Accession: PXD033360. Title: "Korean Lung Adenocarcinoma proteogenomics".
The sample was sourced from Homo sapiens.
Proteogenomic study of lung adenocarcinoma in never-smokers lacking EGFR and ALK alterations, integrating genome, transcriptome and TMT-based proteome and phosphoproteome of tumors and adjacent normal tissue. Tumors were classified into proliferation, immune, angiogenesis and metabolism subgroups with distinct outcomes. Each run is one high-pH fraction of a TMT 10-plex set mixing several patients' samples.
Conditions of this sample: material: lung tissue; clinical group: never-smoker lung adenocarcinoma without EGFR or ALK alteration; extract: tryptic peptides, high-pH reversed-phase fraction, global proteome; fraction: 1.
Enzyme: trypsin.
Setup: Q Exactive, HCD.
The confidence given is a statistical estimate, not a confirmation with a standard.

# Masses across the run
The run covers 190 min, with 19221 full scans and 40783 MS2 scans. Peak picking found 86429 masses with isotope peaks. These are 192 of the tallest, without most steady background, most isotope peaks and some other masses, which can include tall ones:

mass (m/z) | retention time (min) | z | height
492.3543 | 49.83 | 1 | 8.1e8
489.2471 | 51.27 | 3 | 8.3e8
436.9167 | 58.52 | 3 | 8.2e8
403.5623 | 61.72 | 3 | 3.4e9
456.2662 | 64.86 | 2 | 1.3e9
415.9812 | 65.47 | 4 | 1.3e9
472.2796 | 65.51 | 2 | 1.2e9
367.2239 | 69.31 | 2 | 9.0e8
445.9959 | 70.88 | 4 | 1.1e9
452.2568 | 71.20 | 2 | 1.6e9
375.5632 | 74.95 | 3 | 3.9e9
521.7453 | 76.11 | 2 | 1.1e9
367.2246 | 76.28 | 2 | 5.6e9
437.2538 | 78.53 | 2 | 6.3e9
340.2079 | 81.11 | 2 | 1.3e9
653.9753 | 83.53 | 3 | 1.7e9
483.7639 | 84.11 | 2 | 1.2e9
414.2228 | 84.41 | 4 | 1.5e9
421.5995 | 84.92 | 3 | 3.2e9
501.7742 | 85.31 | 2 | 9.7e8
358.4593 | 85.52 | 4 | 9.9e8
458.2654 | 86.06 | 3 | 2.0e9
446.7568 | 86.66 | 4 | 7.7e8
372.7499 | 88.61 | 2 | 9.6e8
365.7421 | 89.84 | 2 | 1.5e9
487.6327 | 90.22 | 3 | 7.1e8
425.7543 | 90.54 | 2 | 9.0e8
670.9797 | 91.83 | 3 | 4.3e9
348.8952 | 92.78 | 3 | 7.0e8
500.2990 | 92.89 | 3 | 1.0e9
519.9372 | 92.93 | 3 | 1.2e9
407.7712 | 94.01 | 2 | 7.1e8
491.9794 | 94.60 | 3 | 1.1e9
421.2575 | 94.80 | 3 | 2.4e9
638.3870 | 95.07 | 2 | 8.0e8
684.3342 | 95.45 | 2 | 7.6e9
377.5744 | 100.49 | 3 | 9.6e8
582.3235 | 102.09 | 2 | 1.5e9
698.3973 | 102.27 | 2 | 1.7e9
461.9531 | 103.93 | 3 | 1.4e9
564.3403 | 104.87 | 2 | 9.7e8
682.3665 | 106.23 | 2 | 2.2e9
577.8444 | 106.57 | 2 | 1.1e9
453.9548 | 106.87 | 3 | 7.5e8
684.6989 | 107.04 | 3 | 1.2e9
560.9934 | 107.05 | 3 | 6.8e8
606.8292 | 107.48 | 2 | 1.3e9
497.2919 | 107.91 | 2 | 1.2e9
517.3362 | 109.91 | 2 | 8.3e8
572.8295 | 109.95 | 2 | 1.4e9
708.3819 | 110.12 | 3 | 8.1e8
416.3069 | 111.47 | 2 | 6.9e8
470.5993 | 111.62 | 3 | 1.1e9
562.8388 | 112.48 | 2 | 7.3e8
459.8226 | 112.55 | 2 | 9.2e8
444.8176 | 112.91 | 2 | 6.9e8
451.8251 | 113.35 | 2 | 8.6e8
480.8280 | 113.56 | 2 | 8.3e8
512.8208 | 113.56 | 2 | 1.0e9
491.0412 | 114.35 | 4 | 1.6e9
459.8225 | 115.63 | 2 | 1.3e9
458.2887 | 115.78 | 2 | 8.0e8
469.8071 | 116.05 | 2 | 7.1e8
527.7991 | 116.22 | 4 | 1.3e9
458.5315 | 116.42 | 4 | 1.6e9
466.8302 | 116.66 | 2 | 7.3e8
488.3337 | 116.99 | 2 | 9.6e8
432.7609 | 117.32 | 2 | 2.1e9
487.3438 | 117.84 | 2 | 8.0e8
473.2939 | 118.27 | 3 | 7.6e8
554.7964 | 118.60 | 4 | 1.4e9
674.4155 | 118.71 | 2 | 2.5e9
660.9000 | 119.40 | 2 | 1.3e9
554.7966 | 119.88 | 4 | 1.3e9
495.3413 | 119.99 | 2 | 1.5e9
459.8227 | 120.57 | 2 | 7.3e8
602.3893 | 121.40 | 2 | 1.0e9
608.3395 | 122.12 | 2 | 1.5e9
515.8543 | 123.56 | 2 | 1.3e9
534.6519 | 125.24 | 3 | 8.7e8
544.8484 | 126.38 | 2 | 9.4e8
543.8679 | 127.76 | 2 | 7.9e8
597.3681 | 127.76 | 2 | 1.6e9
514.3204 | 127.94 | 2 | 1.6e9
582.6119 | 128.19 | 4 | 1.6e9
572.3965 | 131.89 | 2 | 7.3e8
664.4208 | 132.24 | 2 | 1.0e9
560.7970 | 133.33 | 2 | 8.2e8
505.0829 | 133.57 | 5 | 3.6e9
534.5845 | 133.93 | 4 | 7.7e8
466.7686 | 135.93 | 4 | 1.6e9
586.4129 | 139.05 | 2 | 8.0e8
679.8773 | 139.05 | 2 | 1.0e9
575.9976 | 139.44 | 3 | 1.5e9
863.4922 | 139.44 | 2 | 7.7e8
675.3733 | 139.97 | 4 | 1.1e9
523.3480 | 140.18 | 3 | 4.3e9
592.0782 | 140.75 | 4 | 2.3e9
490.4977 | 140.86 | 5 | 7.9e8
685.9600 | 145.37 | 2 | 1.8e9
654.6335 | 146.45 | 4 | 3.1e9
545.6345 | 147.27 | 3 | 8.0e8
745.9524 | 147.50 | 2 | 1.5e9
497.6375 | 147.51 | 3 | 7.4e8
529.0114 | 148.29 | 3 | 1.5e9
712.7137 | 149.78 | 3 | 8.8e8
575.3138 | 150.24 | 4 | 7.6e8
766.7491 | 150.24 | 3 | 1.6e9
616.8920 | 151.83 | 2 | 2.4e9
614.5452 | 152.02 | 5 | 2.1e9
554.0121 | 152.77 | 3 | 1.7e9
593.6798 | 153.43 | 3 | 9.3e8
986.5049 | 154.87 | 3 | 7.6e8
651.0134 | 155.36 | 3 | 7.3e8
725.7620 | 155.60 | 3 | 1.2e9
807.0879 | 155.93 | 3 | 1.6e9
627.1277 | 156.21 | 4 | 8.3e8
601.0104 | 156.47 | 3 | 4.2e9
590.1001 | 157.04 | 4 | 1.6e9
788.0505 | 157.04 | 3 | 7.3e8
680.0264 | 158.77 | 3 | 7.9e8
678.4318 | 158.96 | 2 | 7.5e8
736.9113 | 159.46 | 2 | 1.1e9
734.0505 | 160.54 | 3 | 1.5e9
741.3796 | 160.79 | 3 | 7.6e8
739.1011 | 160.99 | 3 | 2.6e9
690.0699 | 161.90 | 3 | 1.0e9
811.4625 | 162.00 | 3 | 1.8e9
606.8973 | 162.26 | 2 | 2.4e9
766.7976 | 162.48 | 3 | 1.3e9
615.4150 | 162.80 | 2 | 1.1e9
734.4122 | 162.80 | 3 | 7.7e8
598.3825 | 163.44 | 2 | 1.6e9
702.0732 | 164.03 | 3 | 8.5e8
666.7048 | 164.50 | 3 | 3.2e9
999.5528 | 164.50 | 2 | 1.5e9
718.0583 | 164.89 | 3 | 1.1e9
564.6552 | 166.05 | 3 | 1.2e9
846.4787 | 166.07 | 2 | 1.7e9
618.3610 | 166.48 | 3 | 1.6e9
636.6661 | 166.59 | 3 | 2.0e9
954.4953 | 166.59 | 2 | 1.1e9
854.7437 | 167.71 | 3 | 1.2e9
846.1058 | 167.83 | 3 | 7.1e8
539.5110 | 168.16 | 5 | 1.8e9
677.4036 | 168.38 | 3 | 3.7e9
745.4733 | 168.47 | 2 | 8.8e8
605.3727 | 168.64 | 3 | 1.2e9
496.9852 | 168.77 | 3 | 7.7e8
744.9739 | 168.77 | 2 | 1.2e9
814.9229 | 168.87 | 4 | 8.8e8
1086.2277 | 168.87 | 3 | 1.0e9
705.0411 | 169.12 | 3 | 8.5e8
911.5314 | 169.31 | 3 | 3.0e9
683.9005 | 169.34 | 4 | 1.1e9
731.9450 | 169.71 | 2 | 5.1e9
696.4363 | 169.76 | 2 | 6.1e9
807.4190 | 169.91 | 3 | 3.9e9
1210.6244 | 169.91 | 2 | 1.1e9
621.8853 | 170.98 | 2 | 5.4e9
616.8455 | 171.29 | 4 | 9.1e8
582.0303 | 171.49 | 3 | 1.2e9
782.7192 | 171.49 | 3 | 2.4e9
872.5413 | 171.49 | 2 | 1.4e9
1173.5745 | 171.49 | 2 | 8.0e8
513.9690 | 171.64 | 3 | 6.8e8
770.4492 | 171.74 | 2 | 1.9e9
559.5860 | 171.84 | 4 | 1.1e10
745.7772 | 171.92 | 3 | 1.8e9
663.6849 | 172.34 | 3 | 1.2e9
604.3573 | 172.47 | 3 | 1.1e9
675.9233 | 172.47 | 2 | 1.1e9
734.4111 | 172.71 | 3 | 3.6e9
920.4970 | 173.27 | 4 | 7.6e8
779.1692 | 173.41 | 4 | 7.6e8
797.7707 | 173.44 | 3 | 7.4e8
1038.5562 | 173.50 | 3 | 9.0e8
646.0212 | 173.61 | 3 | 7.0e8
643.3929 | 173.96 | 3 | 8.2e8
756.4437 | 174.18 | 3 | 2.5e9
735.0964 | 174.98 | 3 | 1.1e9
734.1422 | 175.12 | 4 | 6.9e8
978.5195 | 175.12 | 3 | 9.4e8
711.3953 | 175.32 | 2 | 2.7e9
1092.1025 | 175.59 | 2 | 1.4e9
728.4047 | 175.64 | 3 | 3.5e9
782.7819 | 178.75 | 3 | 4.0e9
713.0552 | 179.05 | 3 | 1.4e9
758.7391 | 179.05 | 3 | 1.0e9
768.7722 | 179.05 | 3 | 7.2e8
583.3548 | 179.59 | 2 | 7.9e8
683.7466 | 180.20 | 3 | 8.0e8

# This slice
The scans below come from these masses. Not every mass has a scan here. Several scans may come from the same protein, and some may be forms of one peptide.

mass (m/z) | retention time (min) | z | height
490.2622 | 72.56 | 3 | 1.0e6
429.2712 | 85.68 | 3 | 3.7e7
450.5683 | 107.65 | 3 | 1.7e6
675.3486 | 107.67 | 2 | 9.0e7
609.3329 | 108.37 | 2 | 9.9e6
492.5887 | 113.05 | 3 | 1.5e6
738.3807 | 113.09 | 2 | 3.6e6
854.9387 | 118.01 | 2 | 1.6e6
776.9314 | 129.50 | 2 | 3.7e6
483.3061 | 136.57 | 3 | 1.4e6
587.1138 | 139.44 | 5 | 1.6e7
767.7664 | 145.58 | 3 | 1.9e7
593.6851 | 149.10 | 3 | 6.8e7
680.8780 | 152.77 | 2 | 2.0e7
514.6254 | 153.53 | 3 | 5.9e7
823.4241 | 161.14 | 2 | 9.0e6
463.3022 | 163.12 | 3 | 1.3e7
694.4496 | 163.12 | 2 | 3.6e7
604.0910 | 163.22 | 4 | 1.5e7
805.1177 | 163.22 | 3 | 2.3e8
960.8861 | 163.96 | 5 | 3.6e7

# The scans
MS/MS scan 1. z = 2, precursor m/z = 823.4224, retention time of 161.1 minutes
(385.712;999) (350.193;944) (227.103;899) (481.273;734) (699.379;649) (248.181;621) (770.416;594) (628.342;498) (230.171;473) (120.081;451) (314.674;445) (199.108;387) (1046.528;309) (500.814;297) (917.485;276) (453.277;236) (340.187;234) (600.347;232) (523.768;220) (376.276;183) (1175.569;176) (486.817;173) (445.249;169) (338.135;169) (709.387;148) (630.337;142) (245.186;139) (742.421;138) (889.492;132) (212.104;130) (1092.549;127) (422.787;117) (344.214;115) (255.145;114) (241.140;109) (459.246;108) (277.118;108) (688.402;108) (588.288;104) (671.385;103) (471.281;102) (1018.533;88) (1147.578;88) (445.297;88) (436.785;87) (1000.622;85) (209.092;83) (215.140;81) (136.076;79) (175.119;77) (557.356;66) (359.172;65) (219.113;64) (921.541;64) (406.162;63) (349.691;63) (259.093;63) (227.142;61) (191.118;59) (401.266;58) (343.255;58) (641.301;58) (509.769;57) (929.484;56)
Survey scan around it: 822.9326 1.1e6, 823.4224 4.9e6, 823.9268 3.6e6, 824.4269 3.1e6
Marked peaks: y(2) +LL at 245.186, y(4) +PE at 471.281, b(2) +(+229.16)-GG at 344.214, b(3) +H at 481.273, b(4) +F at 628.342, b(5) +A at 699.379, b(6) +A at 770.416, b(6)++ at 385.712, b(7) +F at 917.485, b(7)++ at 459.246, b(8) +E at 1046.528, b(8)++ at 523.768, b(9) +E at 1175.569, b(9)++ at 588.288, y(10)-H2O at 1147.578, a(3) at 453.277, a(4) at 600.347, a(5) at 671.385, a(6) at 742.421, a(7) at 889.492, a(8) at 1018.533, internal FA-CO at 191.118, internal EP-CO at 199.108, internal EP-H2O at 209.092, internal FA at 219.113, internal EP at 227.103, internal EE at 259.093, internal FE at 277.118, internal PEL at 340.187, internal FEE at 406.162, Imm-F at 120.081, cleaved tag at 230.171
Putative IDs:
1. (+229.16)-GGHFAAFEEPELL [confident]

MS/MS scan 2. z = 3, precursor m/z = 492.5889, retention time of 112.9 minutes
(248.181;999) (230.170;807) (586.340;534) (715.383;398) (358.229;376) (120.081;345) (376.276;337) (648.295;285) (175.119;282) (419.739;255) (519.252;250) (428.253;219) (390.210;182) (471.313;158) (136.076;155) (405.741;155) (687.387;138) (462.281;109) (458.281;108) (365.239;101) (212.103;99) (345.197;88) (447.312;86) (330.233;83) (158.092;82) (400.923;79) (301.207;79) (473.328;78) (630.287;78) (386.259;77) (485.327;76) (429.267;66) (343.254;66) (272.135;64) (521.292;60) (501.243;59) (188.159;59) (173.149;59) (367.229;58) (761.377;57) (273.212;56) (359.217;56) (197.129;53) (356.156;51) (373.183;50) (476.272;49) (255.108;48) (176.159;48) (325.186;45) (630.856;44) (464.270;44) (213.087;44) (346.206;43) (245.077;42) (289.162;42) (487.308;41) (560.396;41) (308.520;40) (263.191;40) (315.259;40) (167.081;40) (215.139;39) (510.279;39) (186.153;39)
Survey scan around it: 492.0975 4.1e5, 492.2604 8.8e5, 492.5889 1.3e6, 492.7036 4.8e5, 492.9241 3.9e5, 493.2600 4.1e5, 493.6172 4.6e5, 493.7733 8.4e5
Marked peaks: y(1) +R at 175.119, y(2) +N at 289.162, y(3) +T at 390.210, y(4) +E at 519.252, y(5) +E at 648.295, y(6) +L at 761.377, b(1) +(+229.16)-Q at 358.229, b(2) +I at 471.313, b(3) +D at 586.340, b(4) +E at 715.383, y(1)-NH3 at 158.092, y(2)-NH3 at 272.135, y(3)-NH3 at 373.183, y(4)-H2O at 501.243, y(5)-H2O at 630.287, a(1) at 330.233, a(4) at 687.387, cleaved tag at 230.170
Putative IDs:
1. (+229.16)-QIDELEETNR [confident]

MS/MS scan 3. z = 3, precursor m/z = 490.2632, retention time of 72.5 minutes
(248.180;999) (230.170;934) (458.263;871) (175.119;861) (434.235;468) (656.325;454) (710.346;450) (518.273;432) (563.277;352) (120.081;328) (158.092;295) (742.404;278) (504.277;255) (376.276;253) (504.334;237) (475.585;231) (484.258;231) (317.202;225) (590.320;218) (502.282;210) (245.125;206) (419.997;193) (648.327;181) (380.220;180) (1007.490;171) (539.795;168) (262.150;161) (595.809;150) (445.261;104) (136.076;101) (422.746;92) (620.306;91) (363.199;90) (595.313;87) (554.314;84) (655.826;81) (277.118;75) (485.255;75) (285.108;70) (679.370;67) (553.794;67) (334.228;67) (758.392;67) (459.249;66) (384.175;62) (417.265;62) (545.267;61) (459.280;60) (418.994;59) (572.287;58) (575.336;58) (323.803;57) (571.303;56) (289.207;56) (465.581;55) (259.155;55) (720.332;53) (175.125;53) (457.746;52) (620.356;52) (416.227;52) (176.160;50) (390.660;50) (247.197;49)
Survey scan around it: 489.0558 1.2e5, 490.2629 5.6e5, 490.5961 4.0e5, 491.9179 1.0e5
Marked peaks: y(1) +R at 175.119, y(2) +S at 262.150, y(3) +T at 363.199, y(4) +A at 434.235, y(5) +E at 563.277, y(6) +F at 710.346, b(1) +(+229.16)-S at 317.202, b(2) +Q at 445.261, b(3) +G at 502.282, b(5)++ +TR at 380.220, b(7)++ +FE at 518.273, b(8)++ +A at 553.794, y(1)-NH3 at 158.092, y(2)-NH3 at 245.125, y(4)-H2O at 416.227, y(5)-H2O at 545.267, y(9)-NH3 at 1007.490, b(3)-NH3 at 485.255, b(5)-NH3 at 742.404, b(9)-H2O++ at 595.313, b(9)-NH3++ at 595.809, a(1) at 289.207, a(2) at 417.265, internal FE at 277.118, Imm-F at 120.081, cleaved tag at 230.170
Putative IDs:
1. (+229.16)-SQGTRFEATSR [confident]

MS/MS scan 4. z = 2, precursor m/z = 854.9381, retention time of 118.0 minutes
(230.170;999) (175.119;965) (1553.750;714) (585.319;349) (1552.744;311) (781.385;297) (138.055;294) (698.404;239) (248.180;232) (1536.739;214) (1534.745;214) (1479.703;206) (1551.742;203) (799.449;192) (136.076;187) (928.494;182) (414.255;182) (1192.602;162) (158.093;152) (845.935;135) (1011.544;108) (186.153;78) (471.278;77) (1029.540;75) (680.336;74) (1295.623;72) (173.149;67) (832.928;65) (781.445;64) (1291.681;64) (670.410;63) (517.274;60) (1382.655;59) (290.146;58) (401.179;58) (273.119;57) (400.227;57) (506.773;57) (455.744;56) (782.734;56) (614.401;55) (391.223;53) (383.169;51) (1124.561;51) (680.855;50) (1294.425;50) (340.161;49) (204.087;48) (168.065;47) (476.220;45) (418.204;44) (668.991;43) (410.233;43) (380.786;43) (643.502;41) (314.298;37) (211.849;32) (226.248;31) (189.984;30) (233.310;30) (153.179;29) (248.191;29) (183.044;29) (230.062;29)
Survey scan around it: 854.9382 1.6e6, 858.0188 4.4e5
Marked peaks: y(1) +R at 175.119, y(2) +D at 290.146, y(3) +Q at 418.204, y(4) +V at 517.274, y(5) +Y at 680.336, y(6) +T at 781.385, y(9) +LTE at 1124.561, y(11) +GN at 1295.623, y(12) +S at 1382.655, b(2) +(+229.16)-PS at 414.255, b(3) +G at 471.278, b(4) +N at 585.319, b(5) +L at 698.404, b(6) +T at 799.449, b(7) +E at 928.494, b(8) +T at 1029.540, b(9) +Y at 1192.602, b(10) +V at 1291.681, y(1)-NH3 at 158.093, y(2)-NH3 at 273.119, y(3)-NH3 at 401.179, b(6)-H2O at 781.445, a(5) at 670.410, prec-H2O++ at 845.935, Imm-Y at 136.076, cleaved tag at 230.170
Putative IDs:
1. (+229.16)-PSGNLTETYVQDR [confident]

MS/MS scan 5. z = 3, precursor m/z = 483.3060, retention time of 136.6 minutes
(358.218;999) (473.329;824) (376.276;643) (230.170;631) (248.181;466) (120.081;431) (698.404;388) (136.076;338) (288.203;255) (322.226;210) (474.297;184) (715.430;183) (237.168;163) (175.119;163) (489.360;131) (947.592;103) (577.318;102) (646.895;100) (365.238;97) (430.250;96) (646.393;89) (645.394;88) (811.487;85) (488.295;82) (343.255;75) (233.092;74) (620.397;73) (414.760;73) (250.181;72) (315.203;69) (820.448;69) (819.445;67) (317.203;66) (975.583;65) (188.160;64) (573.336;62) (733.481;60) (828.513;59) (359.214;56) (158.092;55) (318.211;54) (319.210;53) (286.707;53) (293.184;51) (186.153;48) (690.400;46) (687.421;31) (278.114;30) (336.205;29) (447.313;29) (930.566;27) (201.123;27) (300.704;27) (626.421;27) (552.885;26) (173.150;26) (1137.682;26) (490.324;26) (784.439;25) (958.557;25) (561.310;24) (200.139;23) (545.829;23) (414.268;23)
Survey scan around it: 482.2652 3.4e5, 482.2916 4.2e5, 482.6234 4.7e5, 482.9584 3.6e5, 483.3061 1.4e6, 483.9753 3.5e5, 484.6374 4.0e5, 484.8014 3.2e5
Marked peaks: y(1) +K(+229.16) at 376.276, y(2) +P at 473.329, y(2)++ at 237.168, y(3) +F at 620.397, y(4) +L at 733.481, b(1) +(+229.16)-L at 343.255, b(2)++ +R at 250.181, b(3)++ +T at 300.704, b(4) +D at 715.430, b(4)++ at 358.218, b(5) +L at 828.513, b(5)++ at 414.760, b(6) +F at 975.583, b(6)++ at 488.295, b(4)-NH3 at 698.404, b(5)-NH3 at 811.487, b(6)-NH3 at 958.557, a(6) at 947.592, Imm-F at 120.081, cleaved tag at 230.170
Putative IDs:
1. (+229.16)-LRTDLFPK(+229.16) [confident]

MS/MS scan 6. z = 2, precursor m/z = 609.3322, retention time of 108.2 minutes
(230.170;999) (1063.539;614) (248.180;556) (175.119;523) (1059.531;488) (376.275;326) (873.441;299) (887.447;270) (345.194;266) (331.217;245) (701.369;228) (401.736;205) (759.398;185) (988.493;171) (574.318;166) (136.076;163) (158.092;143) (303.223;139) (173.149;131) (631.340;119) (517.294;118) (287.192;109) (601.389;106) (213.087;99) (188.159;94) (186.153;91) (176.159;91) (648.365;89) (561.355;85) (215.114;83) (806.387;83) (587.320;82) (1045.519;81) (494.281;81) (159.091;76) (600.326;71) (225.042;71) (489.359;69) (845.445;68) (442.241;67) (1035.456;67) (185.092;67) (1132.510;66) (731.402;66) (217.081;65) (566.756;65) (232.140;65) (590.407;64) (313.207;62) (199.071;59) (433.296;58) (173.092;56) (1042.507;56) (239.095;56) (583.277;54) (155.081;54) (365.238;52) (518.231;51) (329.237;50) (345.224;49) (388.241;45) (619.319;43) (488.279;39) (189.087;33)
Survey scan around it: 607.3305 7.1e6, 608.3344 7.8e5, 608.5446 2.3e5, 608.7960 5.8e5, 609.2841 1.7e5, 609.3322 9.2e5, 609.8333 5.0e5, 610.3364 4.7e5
Marked peaks: y(1) +R at 175.119, y(2) +G at 232.140, y(3) +I at 345.224, y(5) +QN at 587.320, y(7) +GG at 701.369, y(8) +W at 887.447, b(1) +(+229.16)-T at 331.217, b(2) +W at 517.294, b(3) +G at 574.318, b(4) +G at 631.340, b(5) +Q at 759.398, b(6) +N at 873.441, y(1)-NH3 at 158.092, y(2)-NH3 at 215.114, y(4)-NH3 at 442.241, a(1) at 303.223, a(5) at 731.402, a(6) at 845.445, prec-H2O++ at 600.326, Imm-W at 159.091, cleaved tag at 230.170
Putative IDs:
1. (+229.16)-TWGGQNIGR [confident]

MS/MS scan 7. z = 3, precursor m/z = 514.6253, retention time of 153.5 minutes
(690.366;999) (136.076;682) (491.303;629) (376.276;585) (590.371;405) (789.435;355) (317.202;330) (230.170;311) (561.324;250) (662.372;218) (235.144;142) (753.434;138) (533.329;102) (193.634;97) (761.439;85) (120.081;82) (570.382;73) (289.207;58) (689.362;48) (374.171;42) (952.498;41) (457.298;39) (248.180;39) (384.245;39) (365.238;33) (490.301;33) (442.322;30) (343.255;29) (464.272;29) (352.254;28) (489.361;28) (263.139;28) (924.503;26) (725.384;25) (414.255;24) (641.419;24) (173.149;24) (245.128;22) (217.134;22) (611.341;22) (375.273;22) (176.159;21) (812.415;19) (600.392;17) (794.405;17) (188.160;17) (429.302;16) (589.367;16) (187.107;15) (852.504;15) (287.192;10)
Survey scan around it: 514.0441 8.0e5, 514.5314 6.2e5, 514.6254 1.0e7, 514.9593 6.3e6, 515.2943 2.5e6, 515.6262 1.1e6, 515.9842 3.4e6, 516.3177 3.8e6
Marked peaks: y(1) +K(+229.16) at 376.276, y(2) +D at 491.303, y(3) +V at 590.371, y(4) +Y at 753.434, y(5) +V at 852.504, b(1) +(+229.16)-S at 317.202, b(2) +P at 414.255, b(3) +F at 561.324, b(4) +E at 690.366, b(5) +V at 789.435, b(6) +Y at 952.498, a(1) at 289.207, a(3) at 533.329, a(4) at 662.372, a(5) at 761.439, a(6) at 924.503, internal PF-CO at 217.134, internal VY-CO at 235.144, internal PF at 245.128, internal VY at 263.139, internal PFE at 374.171, Imm-F at 120.081, Imm-Y at 136.076, cleaved tag at 230.170
Putative IDs:
1. (+229.16)-SPFEVYVDK(+229.16) [confident]

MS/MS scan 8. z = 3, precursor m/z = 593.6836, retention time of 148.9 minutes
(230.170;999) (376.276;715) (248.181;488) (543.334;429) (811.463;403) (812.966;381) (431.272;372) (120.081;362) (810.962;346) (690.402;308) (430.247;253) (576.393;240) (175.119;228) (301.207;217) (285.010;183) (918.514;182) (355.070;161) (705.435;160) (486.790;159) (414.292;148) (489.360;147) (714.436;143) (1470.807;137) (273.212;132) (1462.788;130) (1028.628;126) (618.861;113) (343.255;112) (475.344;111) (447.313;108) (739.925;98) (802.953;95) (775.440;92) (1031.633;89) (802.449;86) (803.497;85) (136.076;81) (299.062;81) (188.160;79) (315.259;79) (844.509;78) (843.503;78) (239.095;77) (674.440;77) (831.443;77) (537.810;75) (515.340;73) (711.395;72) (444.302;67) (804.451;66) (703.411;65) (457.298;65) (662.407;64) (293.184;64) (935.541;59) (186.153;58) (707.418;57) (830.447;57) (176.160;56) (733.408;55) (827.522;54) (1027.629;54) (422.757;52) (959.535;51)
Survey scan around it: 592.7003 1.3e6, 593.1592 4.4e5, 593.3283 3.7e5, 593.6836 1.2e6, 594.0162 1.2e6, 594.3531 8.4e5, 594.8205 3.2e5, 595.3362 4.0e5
Marked peaks: y(1) +K(+229.16) at 376.276, y(2) +I at 489.360, y(3) +S at 576.393, y(4) +E at 705.435, y(5)++ +R at 431.272, y(8)++ +FLD at 618.861, y(10)++ +LE at 739.925, b(1) +(+229.16)-A at 301.207, b(2) +L at 414.292, b(3) +E at 543.334, b(4) +F at 690.402, b(6) +LD at 918.514, b(7)++ +R at 537.810, y(5)-NH3 at 844.509, y(5)-NH3++ at 422.757, y(6)-NH3 at 959.535, a(1) at 273.212, a(3) at 515.340, a(4) at 662.407, Imm-F at 120.081, cleaved tag at 230.170
Putative IDs:
1. (+229.16)-ALEFLDRESIK(+229.16) [confident]

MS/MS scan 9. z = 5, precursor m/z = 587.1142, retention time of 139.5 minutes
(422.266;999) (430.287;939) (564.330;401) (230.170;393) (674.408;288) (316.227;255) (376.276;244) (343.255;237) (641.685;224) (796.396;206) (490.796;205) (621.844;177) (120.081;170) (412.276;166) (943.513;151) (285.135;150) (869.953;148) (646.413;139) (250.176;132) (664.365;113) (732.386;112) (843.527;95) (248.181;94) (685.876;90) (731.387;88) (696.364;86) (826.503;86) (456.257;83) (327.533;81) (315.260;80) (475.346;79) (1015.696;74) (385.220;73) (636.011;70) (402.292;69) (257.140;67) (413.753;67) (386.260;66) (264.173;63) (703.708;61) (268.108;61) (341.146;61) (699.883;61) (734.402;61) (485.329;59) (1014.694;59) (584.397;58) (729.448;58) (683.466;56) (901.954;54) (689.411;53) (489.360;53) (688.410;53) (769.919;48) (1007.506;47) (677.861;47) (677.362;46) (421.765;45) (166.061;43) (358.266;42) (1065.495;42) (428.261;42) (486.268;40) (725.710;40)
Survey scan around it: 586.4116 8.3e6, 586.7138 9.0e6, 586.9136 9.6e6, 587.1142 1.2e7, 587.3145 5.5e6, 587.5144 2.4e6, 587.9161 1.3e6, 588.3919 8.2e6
Marked peaks: y(1) +K(+229.16) at 376.276, y(2) +V at 475.346, y(3)++ +R at 316.227, y(5) +PD at 843.527, y(5)++ at 422.266, y(6)++ +H at 490.796, y(6)+++ at 327.533, y(7)++ +F at 564.330, y(8)++ +D at 621.844, y(9)++ +Q at 685.876, y(10)++ +P at 734.402, y(11)++ +A at 769.919, y(14)+++ +IRD at 641.685, y(16)+++ +AD at 703.708, b(1) +(+229.16)-L at 343.255, b(2) +S at 430.287, b(4) +PF at 674.408, b(7) +M(+15.99)AD at 1007.506, b(10)++ +IRD at 696.364, b(14)++ at 901.954, y(1)-H2O at 358.266, y(4)-NH3 at 729.448, y(5)-NH3 at 826.503, y(5)-NH3++ at 413.753, y(9)-NH3++ at 677.362, b(2)-H2O at 412.276, b(7)-CH4SO at 943.513, a(1) at 315.260, a(2) at 402.292, a(4) at 646.413, internal FH-CO at 257.140, internal FH at 285.135, internal PQD at 341.146, internal DIR at 385.220, internal ADIR at 456.257, Imm-F at 120.081, cleaved tag at 230.170, y(9)-NH3++ 13C at 677.861
Putative IDs:
1. (+229.16)-LSPFM(+15.99)ADIRDAPQDFHPDRVK(+229.16) via the M+2 peak [confident]

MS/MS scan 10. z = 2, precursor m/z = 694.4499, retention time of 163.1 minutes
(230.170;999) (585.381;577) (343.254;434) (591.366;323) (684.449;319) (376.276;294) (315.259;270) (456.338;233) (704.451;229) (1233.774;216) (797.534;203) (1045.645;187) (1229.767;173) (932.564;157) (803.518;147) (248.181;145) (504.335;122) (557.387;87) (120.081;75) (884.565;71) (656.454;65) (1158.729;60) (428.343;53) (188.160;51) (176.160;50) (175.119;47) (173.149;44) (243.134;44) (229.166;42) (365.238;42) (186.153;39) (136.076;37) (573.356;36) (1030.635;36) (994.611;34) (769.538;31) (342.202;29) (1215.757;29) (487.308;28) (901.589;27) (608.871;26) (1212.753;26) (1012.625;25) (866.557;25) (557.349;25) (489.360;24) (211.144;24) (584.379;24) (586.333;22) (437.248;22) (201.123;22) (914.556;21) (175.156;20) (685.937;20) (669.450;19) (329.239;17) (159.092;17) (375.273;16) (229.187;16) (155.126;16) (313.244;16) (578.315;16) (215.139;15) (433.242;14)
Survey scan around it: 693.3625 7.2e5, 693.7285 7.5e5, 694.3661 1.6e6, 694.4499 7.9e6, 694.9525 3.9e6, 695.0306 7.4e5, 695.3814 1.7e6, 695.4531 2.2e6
Marked peaks: y(1) +K(+229.16) at 376.276, y(2) +Q at 504.335, y(3) +S at 591.366, y(4) +L at 704.451, y(5) +V at 803.518, y(6) +E at 932.564, y(7) +L at 1045.645, b(1) +(+229.16)-L at 343.254, b(2) +L at 456.338, b(3) +E at 585.381, b(4) +V at 684.449, b(5) +L at 797.534, b(6) +S at 884.565, b(7) +Q at 1012.625, y(2)-NH3 at 487.308, y(3)-H2O at 573.356, y(6)-H2O at 914.556, b(6)-H2O at 866.557, b(7)-H2O at 994.611, a(1) at 315.259, a(2) at 428.343, a(3) at 557.387, a(4) at 656.454, a(5) at 769.538, prec-NH3++ at 685.937, internal LS at 201.123, internal LE-CO at 215.139, internal LE at 243.134, internal LEV at 342.202, cleaved tag at 230.170
Putative IDs:
1. (+229.16)-LLEVLSQK(+229.16) [confident]

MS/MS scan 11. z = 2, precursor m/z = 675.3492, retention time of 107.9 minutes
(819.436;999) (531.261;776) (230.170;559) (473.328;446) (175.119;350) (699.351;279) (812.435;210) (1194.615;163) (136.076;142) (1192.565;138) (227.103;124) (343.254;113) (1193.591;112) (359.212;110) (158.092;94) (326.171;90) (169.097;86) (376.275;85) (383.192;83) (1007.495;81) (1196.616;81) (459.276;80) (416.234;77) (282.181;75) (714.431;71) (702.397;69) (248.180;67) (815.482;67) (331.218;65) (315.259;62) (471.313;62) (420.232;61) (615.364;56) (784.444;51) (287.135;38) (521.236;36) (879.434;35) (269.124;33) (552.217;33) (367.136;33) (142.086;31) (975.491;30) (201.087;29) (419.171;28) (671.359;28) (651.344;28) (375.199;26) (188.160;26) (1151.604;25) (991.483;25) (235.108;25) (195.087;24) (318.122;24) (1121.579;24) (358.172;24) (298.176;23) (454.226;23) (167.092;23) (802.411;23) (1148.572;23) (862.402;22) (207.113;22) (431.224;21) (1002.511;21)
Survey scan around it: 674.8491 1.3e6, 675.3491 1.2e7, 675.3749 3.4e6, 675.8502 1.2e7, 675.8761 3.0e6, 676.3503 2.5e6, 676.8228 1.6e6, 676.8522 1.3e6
Marked peaks: y(1) +R at 175.119, y(3) +AE at 375.199, y(5) +IY at 651.344, y(7) +PA at 819.436, y(9) +GD at 991.483, b(1) +(+229.16)-E at 359.212, b(2) +G at 416.234, b(3) +D at 531.261, b(5) +PA at 699.351, b(6) +I at 812.435, b(7) +Y at 975.491, y(1)-NH3 at 158.092, y(2)-NH3 at 287.135, y(3)-NH3 at 358.172, y(4)-NH3 at 521.236, y(7)-NH3 at 802.411, a(1) at 331.218, a(5) at 671.359, a(6) at 784.444, internal PA at 169.097, internal AE at 201.087, internal YA-CO at 207.113, internal YA at 235.108, internal PAI at 282.181, Imm-Y at 136.076, cleaved tag at 230.170
Putative IDs:
1. (+229.16)-EGDPAIYAER [confident]

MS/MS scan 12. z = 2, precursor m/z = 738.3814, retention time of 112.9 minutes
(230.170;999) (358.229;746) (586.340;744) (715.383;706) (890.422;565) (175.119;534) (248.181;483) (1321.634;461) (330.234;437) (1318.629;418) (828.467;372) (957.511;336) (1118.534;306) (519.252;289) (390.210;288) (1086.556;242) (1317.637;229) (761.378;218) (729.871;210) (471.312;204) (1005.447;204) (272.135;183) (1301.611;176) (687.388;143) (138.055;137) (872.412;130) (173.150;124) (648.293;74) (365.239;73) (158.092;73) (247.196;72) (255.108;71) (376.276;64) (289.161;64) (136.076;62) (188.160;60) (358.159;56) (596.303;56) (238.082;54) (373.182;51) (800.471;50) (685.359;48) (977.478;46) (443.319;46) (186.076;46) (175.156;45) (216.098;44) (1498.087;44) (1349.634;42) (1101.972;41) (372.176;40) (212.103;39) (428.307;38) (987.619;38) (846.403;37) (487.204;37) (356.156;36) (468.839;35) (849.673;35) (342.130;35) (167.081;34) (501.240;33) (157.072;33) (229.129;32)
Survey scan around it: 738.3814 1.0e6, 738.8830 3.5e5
The same neutral mass as scan 2, at another charge and at about the same time. Recurring here: that scan's b(3), b(4), y(1), y(2), y(3), y(4), y(5) and y(6).
Marked peaks: y(1) +R at 175.119, y(2) +N at 289.161, y(3) +T at 390.210, y(4) +E at 519.252, y(5) +E at 648.293, y(6) +L at 761.378, y(7) +E at 890.422, y(8) +D at 1005.447, y(9) +I at 1118.534, b(1) +(+229.16)-Q at 358.229, b(2) +I at 471.312, b(3) +D at 586.340, b(4) +E at 715.383, b(5) +L at 828.467, b(6) +E at 957.511, b(7) +E at 1086.556, y(1)-NH3 at 158.092, y(2)-NH3 at 272.135, y(3)-NH3 at 373.182, y(4)-H2O at 501.240, y(7)-H2O at 872.412, a(1) at 330.234, a(2) at 443.319, a(4) at 687.388, a(5) at 800.471, prec-NH3++ at 729.871, internal TN at 216.098, internal IDE at 358.159, internal ELE at 372.176, internal DELE at 487.204, cleaved tag at 230.170
Putative IDs:
1. (+229.16)-QIDELEETNR [confident]

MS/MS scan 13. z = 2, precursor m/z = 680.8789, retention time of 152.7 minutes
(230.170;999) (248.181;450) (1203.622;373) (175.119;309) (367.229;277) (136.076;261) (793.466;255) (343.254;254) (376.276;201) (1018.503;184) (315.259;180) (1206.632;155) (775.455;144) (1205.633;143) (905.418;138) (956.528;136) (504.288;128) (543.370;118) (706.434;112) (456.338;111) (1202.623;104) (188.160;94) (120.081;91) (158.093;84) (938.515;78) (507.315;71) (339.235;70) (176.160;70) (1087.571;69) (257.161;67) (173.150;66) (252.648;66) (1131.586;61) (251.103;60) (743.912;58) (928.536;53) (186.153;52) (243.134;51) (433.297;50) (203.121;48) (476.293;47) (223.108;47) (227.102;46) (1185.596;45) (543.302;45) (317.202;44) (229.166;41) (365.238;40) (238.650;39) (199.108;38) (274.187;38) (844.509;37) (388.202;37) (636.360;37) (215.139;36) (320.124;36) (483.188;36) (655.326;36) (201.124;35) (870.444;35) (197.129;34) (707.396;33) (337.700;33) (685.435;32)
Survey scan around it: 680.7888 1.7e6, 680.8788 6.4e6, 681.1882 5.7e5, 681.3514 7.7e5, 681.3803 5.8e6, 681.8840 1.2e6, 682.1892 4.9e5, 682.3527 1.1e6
Marked peaks: y(1) +R at 175.119, y(2) +V at 274.187, y(5) +SYM at 655.326, y(7) +SY at 905.418, y(8) +I at 1018.503, b(1) +(+229.16)-L at 343.254, b(2) +I at 456.338, b(3) +S at 543.370, b(4) +Y at 706.434, b(5) +S at 793.466, b(6) +Y at 956.528, b(7) +M at 1087.571, y(1)-NH3 at 158.093, y(2)-NH3 at 257.161, y(3)-NH3 at 388.202, b(5)-H2O at 775.455, b(6)-H2O at 938.515, a(1) at 315.259, a(6) at 928.536, Imm-Y at 136.076, cleaved tag at 230.170
Putative IDs:
1. (+229.16)-LISYSYMVR [confident]

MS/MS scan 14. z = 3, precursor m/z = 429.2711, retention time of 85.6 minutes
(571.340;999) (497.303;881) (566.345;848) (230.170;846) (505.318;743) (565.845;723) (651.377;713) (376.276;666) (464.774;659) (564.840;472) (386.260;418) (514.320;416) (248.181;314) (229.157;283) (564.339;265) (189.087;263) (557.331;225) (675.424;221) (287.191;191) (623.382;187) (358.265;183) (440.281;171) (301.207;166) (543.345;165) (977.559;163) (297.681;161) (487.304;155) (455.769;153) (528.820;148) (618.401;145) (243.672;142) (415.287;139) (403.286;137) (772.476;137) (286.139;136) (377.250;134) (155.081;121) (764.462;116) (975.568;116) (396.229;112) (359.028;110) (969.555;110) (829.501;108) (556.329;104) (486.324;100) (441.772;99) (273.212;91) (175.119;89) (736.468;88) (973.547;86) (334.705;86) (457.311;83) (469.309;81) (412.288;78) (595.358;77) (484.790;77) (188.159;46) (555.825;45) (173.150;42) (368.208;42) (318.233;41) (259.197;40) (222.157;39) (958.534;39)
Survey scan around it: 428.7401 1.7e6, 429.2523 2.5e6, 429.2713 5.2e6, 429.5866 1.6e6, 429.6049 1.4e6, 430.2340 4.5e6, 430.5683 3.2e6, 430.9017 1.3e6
Marked peaks: y(1) +K(+229.16) at 376.276, y(2) +E at 505.318, y(3) +L at 618.401, y(4) +G at 675.424, y(5) +P at 772.476, y(6) +G at 829.501, b(1) +(+229.16)-A at 301.207, b(2) +R at 457.311, b(2)++ at 229.157, b(5)++ +GPG at 334.705, b(7)++ +LE at 455.769, y(1)-H2O at 358.265, y(2)-H2O at 487.304, y(7)-NH3++ at 484.790, b(2)-NH3 at 440.281, b(3)-NH3 at 497.303, b(4)-NH3++ at 297.681, b(5)-NH3 at 651.377, b(6)-NH3 at 764.462, a(1) at 273.212, cleaved tag at 230.170
Putative IDs:
1. (+229.16)-ARGPGLEK(+229.16) [confident]

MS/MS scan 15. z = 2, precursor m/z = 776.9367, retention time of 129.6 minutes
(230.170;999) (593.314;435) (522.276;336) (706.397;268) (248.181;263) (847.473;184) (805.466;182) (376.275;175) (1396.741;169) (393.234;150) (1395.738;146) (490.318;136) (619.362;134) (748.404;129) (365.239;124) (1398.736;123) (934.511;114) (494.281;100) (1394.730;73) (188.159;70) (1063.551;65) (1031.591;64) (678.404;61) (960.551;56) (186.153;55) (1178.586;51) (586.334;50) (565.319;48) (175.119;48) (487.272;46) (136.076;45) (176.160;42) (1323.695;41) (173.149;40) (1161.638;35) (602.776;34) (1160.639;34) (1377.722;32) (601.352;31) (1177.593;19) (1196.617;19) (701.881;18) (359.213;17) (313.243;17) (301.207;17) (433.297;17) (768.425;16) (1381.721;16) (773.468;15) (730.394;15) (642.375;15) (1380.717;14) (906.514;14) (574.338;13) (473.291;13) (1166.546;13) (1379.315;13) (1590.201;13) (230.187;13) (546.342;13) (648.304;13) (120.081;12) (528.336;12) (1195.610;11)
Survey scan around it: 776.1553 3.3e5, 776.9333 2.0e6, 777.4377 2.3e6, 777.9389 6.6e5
Marked peaks: y(1) +K(+229.16) at 376.275, y(2) +N at 490.318, y(3) +E at 619.362, y(4) +E at 748.404, y(5) +V at 847.473, y(6) +I at 960.551, y(7) +A at 1031.591, y(8) +E at 1160.639, b(1) +(+229.16)-Y at 393.234, b(2) +E at 522.276, b(3) +A at 593.314, b(4) +I at 706.397, b(5) +V at 805.466, b(6) +E at 934.511, b(7) +E at 1063.551, b(8) +N at 1177.593, y(2)-NH3 at 473.291, y(3)-H2O at 601.352, y(4)-H2O at 730.394, a(1) at 365.239, a(2) at 494.281, a(3) at 565.319, a(4) at 678.404, a(6) at 906.514, prec-NH3++ at 768.425, Imm-Y at 136.076, cleaved tag at 230.170, y(8) 13C at 1161.638
Putative IDs:
1. (+229.16)-YEAIVEENK(+229.16) [confident]

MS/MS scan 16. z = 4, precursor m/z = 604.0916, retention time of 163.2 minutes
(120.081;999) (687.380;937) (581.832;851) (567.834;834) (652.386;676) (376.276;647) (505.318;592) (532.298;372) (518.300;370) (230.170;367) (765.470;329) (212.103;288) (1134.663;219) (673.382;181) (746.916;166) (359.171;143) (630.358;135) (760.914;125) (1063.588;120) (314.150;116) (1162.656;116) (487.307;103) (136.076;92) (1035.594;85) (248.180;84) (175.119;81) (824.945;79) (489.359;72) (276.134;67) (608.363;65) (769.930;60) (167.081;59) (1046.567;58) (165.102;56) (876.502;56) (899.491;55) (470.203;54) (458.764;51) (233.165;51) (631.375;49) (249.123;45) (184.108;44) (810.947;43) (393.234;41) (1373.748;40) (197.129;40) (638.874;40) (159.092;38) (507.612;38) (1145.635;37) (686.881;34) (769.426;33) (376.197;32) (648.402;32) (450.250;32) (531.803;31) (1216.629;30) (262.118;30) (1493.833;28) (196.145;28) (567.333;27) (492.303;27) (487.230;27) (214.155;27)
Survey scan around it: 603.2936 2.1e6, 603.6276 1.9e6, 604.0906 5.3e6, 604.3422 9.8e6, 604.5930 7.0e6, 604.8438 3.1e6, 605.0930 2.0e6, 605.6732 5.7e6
Marked peaks: y(1) +K(+229.16) at 376.276, y(2) +E at 505.318, y(3) +F at 652.386, y(4) +L at 765.470, b(1) +(+229.16)-Y at 393.234, b(2) +V at 492.303, b(3) +R at 648.402, b(7)++ at 458.764, b(8) +F at 1063.588, b(8)++ at 532.298, b(9) +V at 1162.656, b(9)++ at 581.832, b(10)++ +P at 630.358, b(11) +N at 1373.748, b(11)++ at 687.380, b(12)++ +F at 760.914, b(13)++ +Q at 824.945, y(2)-H2O at 487.307, y(5)-NH3 at 876.502, b(3)-NH3 at 631.375, b(7)-NH3 at 899.491, b(7)-NH3++ at 450.250, b(8)-NH3 at 1046.567, b(9)-NH3 at 1145.635, a(8) at 1035.594, a(9) at 1134.663, internal PN-CO at 184.108, internal VP at 197.129, internal PN at 212.103, internal NF at 262.118, internal FQ at 276.134, internal PNF at 359.171, internal PNFQ at 487.230, Imm-F at 120.081, Imm-Y at 136.076, cleaved tag at 230.170
Putative IDs:
1. (+229.16)-YVRPGGGFVPNFQLFEK(+229.16) [confident]

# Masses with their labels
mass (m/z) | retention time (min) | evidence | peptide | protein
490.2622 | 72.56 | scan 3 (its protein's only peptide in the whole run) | (+229.16)-SQGTRFEATSR | A4GALT (rests on one peptide)
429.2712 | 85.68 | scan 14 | (+229.16)-ARGPGLEK(+229.16) | FLNA
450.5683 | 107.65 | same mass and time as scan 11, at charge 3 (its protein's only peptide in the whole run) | (+229.16)-EGDPAIYAER | TES (rests on one peptide)
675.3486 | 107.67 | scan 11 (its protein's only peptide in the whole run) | (+229.16)-EGDPAIYAER | TES (rests on one peptide)
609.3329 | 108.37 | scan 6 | (+229.16)-TWGGQNIGR | FLNA
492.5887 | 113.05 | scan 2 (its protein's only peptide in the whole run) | (+229.16)-QIDELEETNR | FILIP1L (rests on one peptide)
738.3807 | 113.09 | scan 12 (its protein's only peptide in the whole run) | (+229.16)-QIDELEETNR | FILIP1L (rests on one peptide)
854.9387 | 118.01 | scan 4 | (+229.16)-PSGNLTETYVQDR | FLNA
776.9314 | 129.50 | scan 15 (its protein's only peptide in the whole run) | (+229.16)-YEAIVEENK(+229.16) | MYCBP (rests on one peptide)
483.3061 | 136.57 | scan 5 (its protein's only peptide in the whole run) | (+229.16)-LRTDLFPK(+229.16) | SRGN (rests on one peptide)
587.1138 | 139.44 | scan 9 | (+229.16)-LSPFM(+15.99)ADIRDAPQDFHPDRVK(+229.16) via the M+2 peak | FLNA
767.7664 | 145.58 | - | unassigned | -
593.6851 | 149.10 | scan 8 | (+229.16)-ALEFLDRESIK(+229.16) | FLNA (or a close relative)
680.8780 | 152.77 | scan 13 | (+229.16)-LISYSYMVR | EPHX1
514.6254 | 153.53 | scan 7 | (+229.16)-SPFEVYVDK(+229.16) | FLNA
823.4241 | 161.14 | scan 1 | (+229.16)-GGHFAAFEEPELL | EPHX1
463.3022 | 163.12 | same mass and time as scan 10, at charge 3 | (+229.16)-LLEVLSQK(+229.16) | FLNA (or a close relative)
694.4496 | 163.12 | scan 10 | (+229.16)-LLEVLSQK(+229.16) | FLNA (or a close relative)
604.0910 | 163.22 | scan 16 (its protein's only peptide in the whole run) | (+229.16)-YVRPGGGFVPNFQLFEK(+229.16) | GPX3 (rests on one peptide)
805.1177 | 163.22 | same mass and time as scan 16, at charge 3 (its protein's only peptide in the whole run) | (+229.16)-YVRPGGGFVPNFQLFEK(+229.16) | GPX3 (rests on one peptide)
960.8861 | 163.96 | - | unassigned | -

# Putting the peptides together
- Scans 1 and 13: 2 peptides of Epoxide hydrolase 1 (EPHX1, P07099). These scans cover residues 420-441 of its 455 residues.
- Scans 4, 6, 7, 8, 9, 10 and 14: 7 peptides of Filamin-A (FLNA, P21333). These scans cover residues 80-87, 110-120, 368-376, 555-563, 656-684 and 1300-1312 of its 2647 residues. 2 of the peptides could also come from a close relative.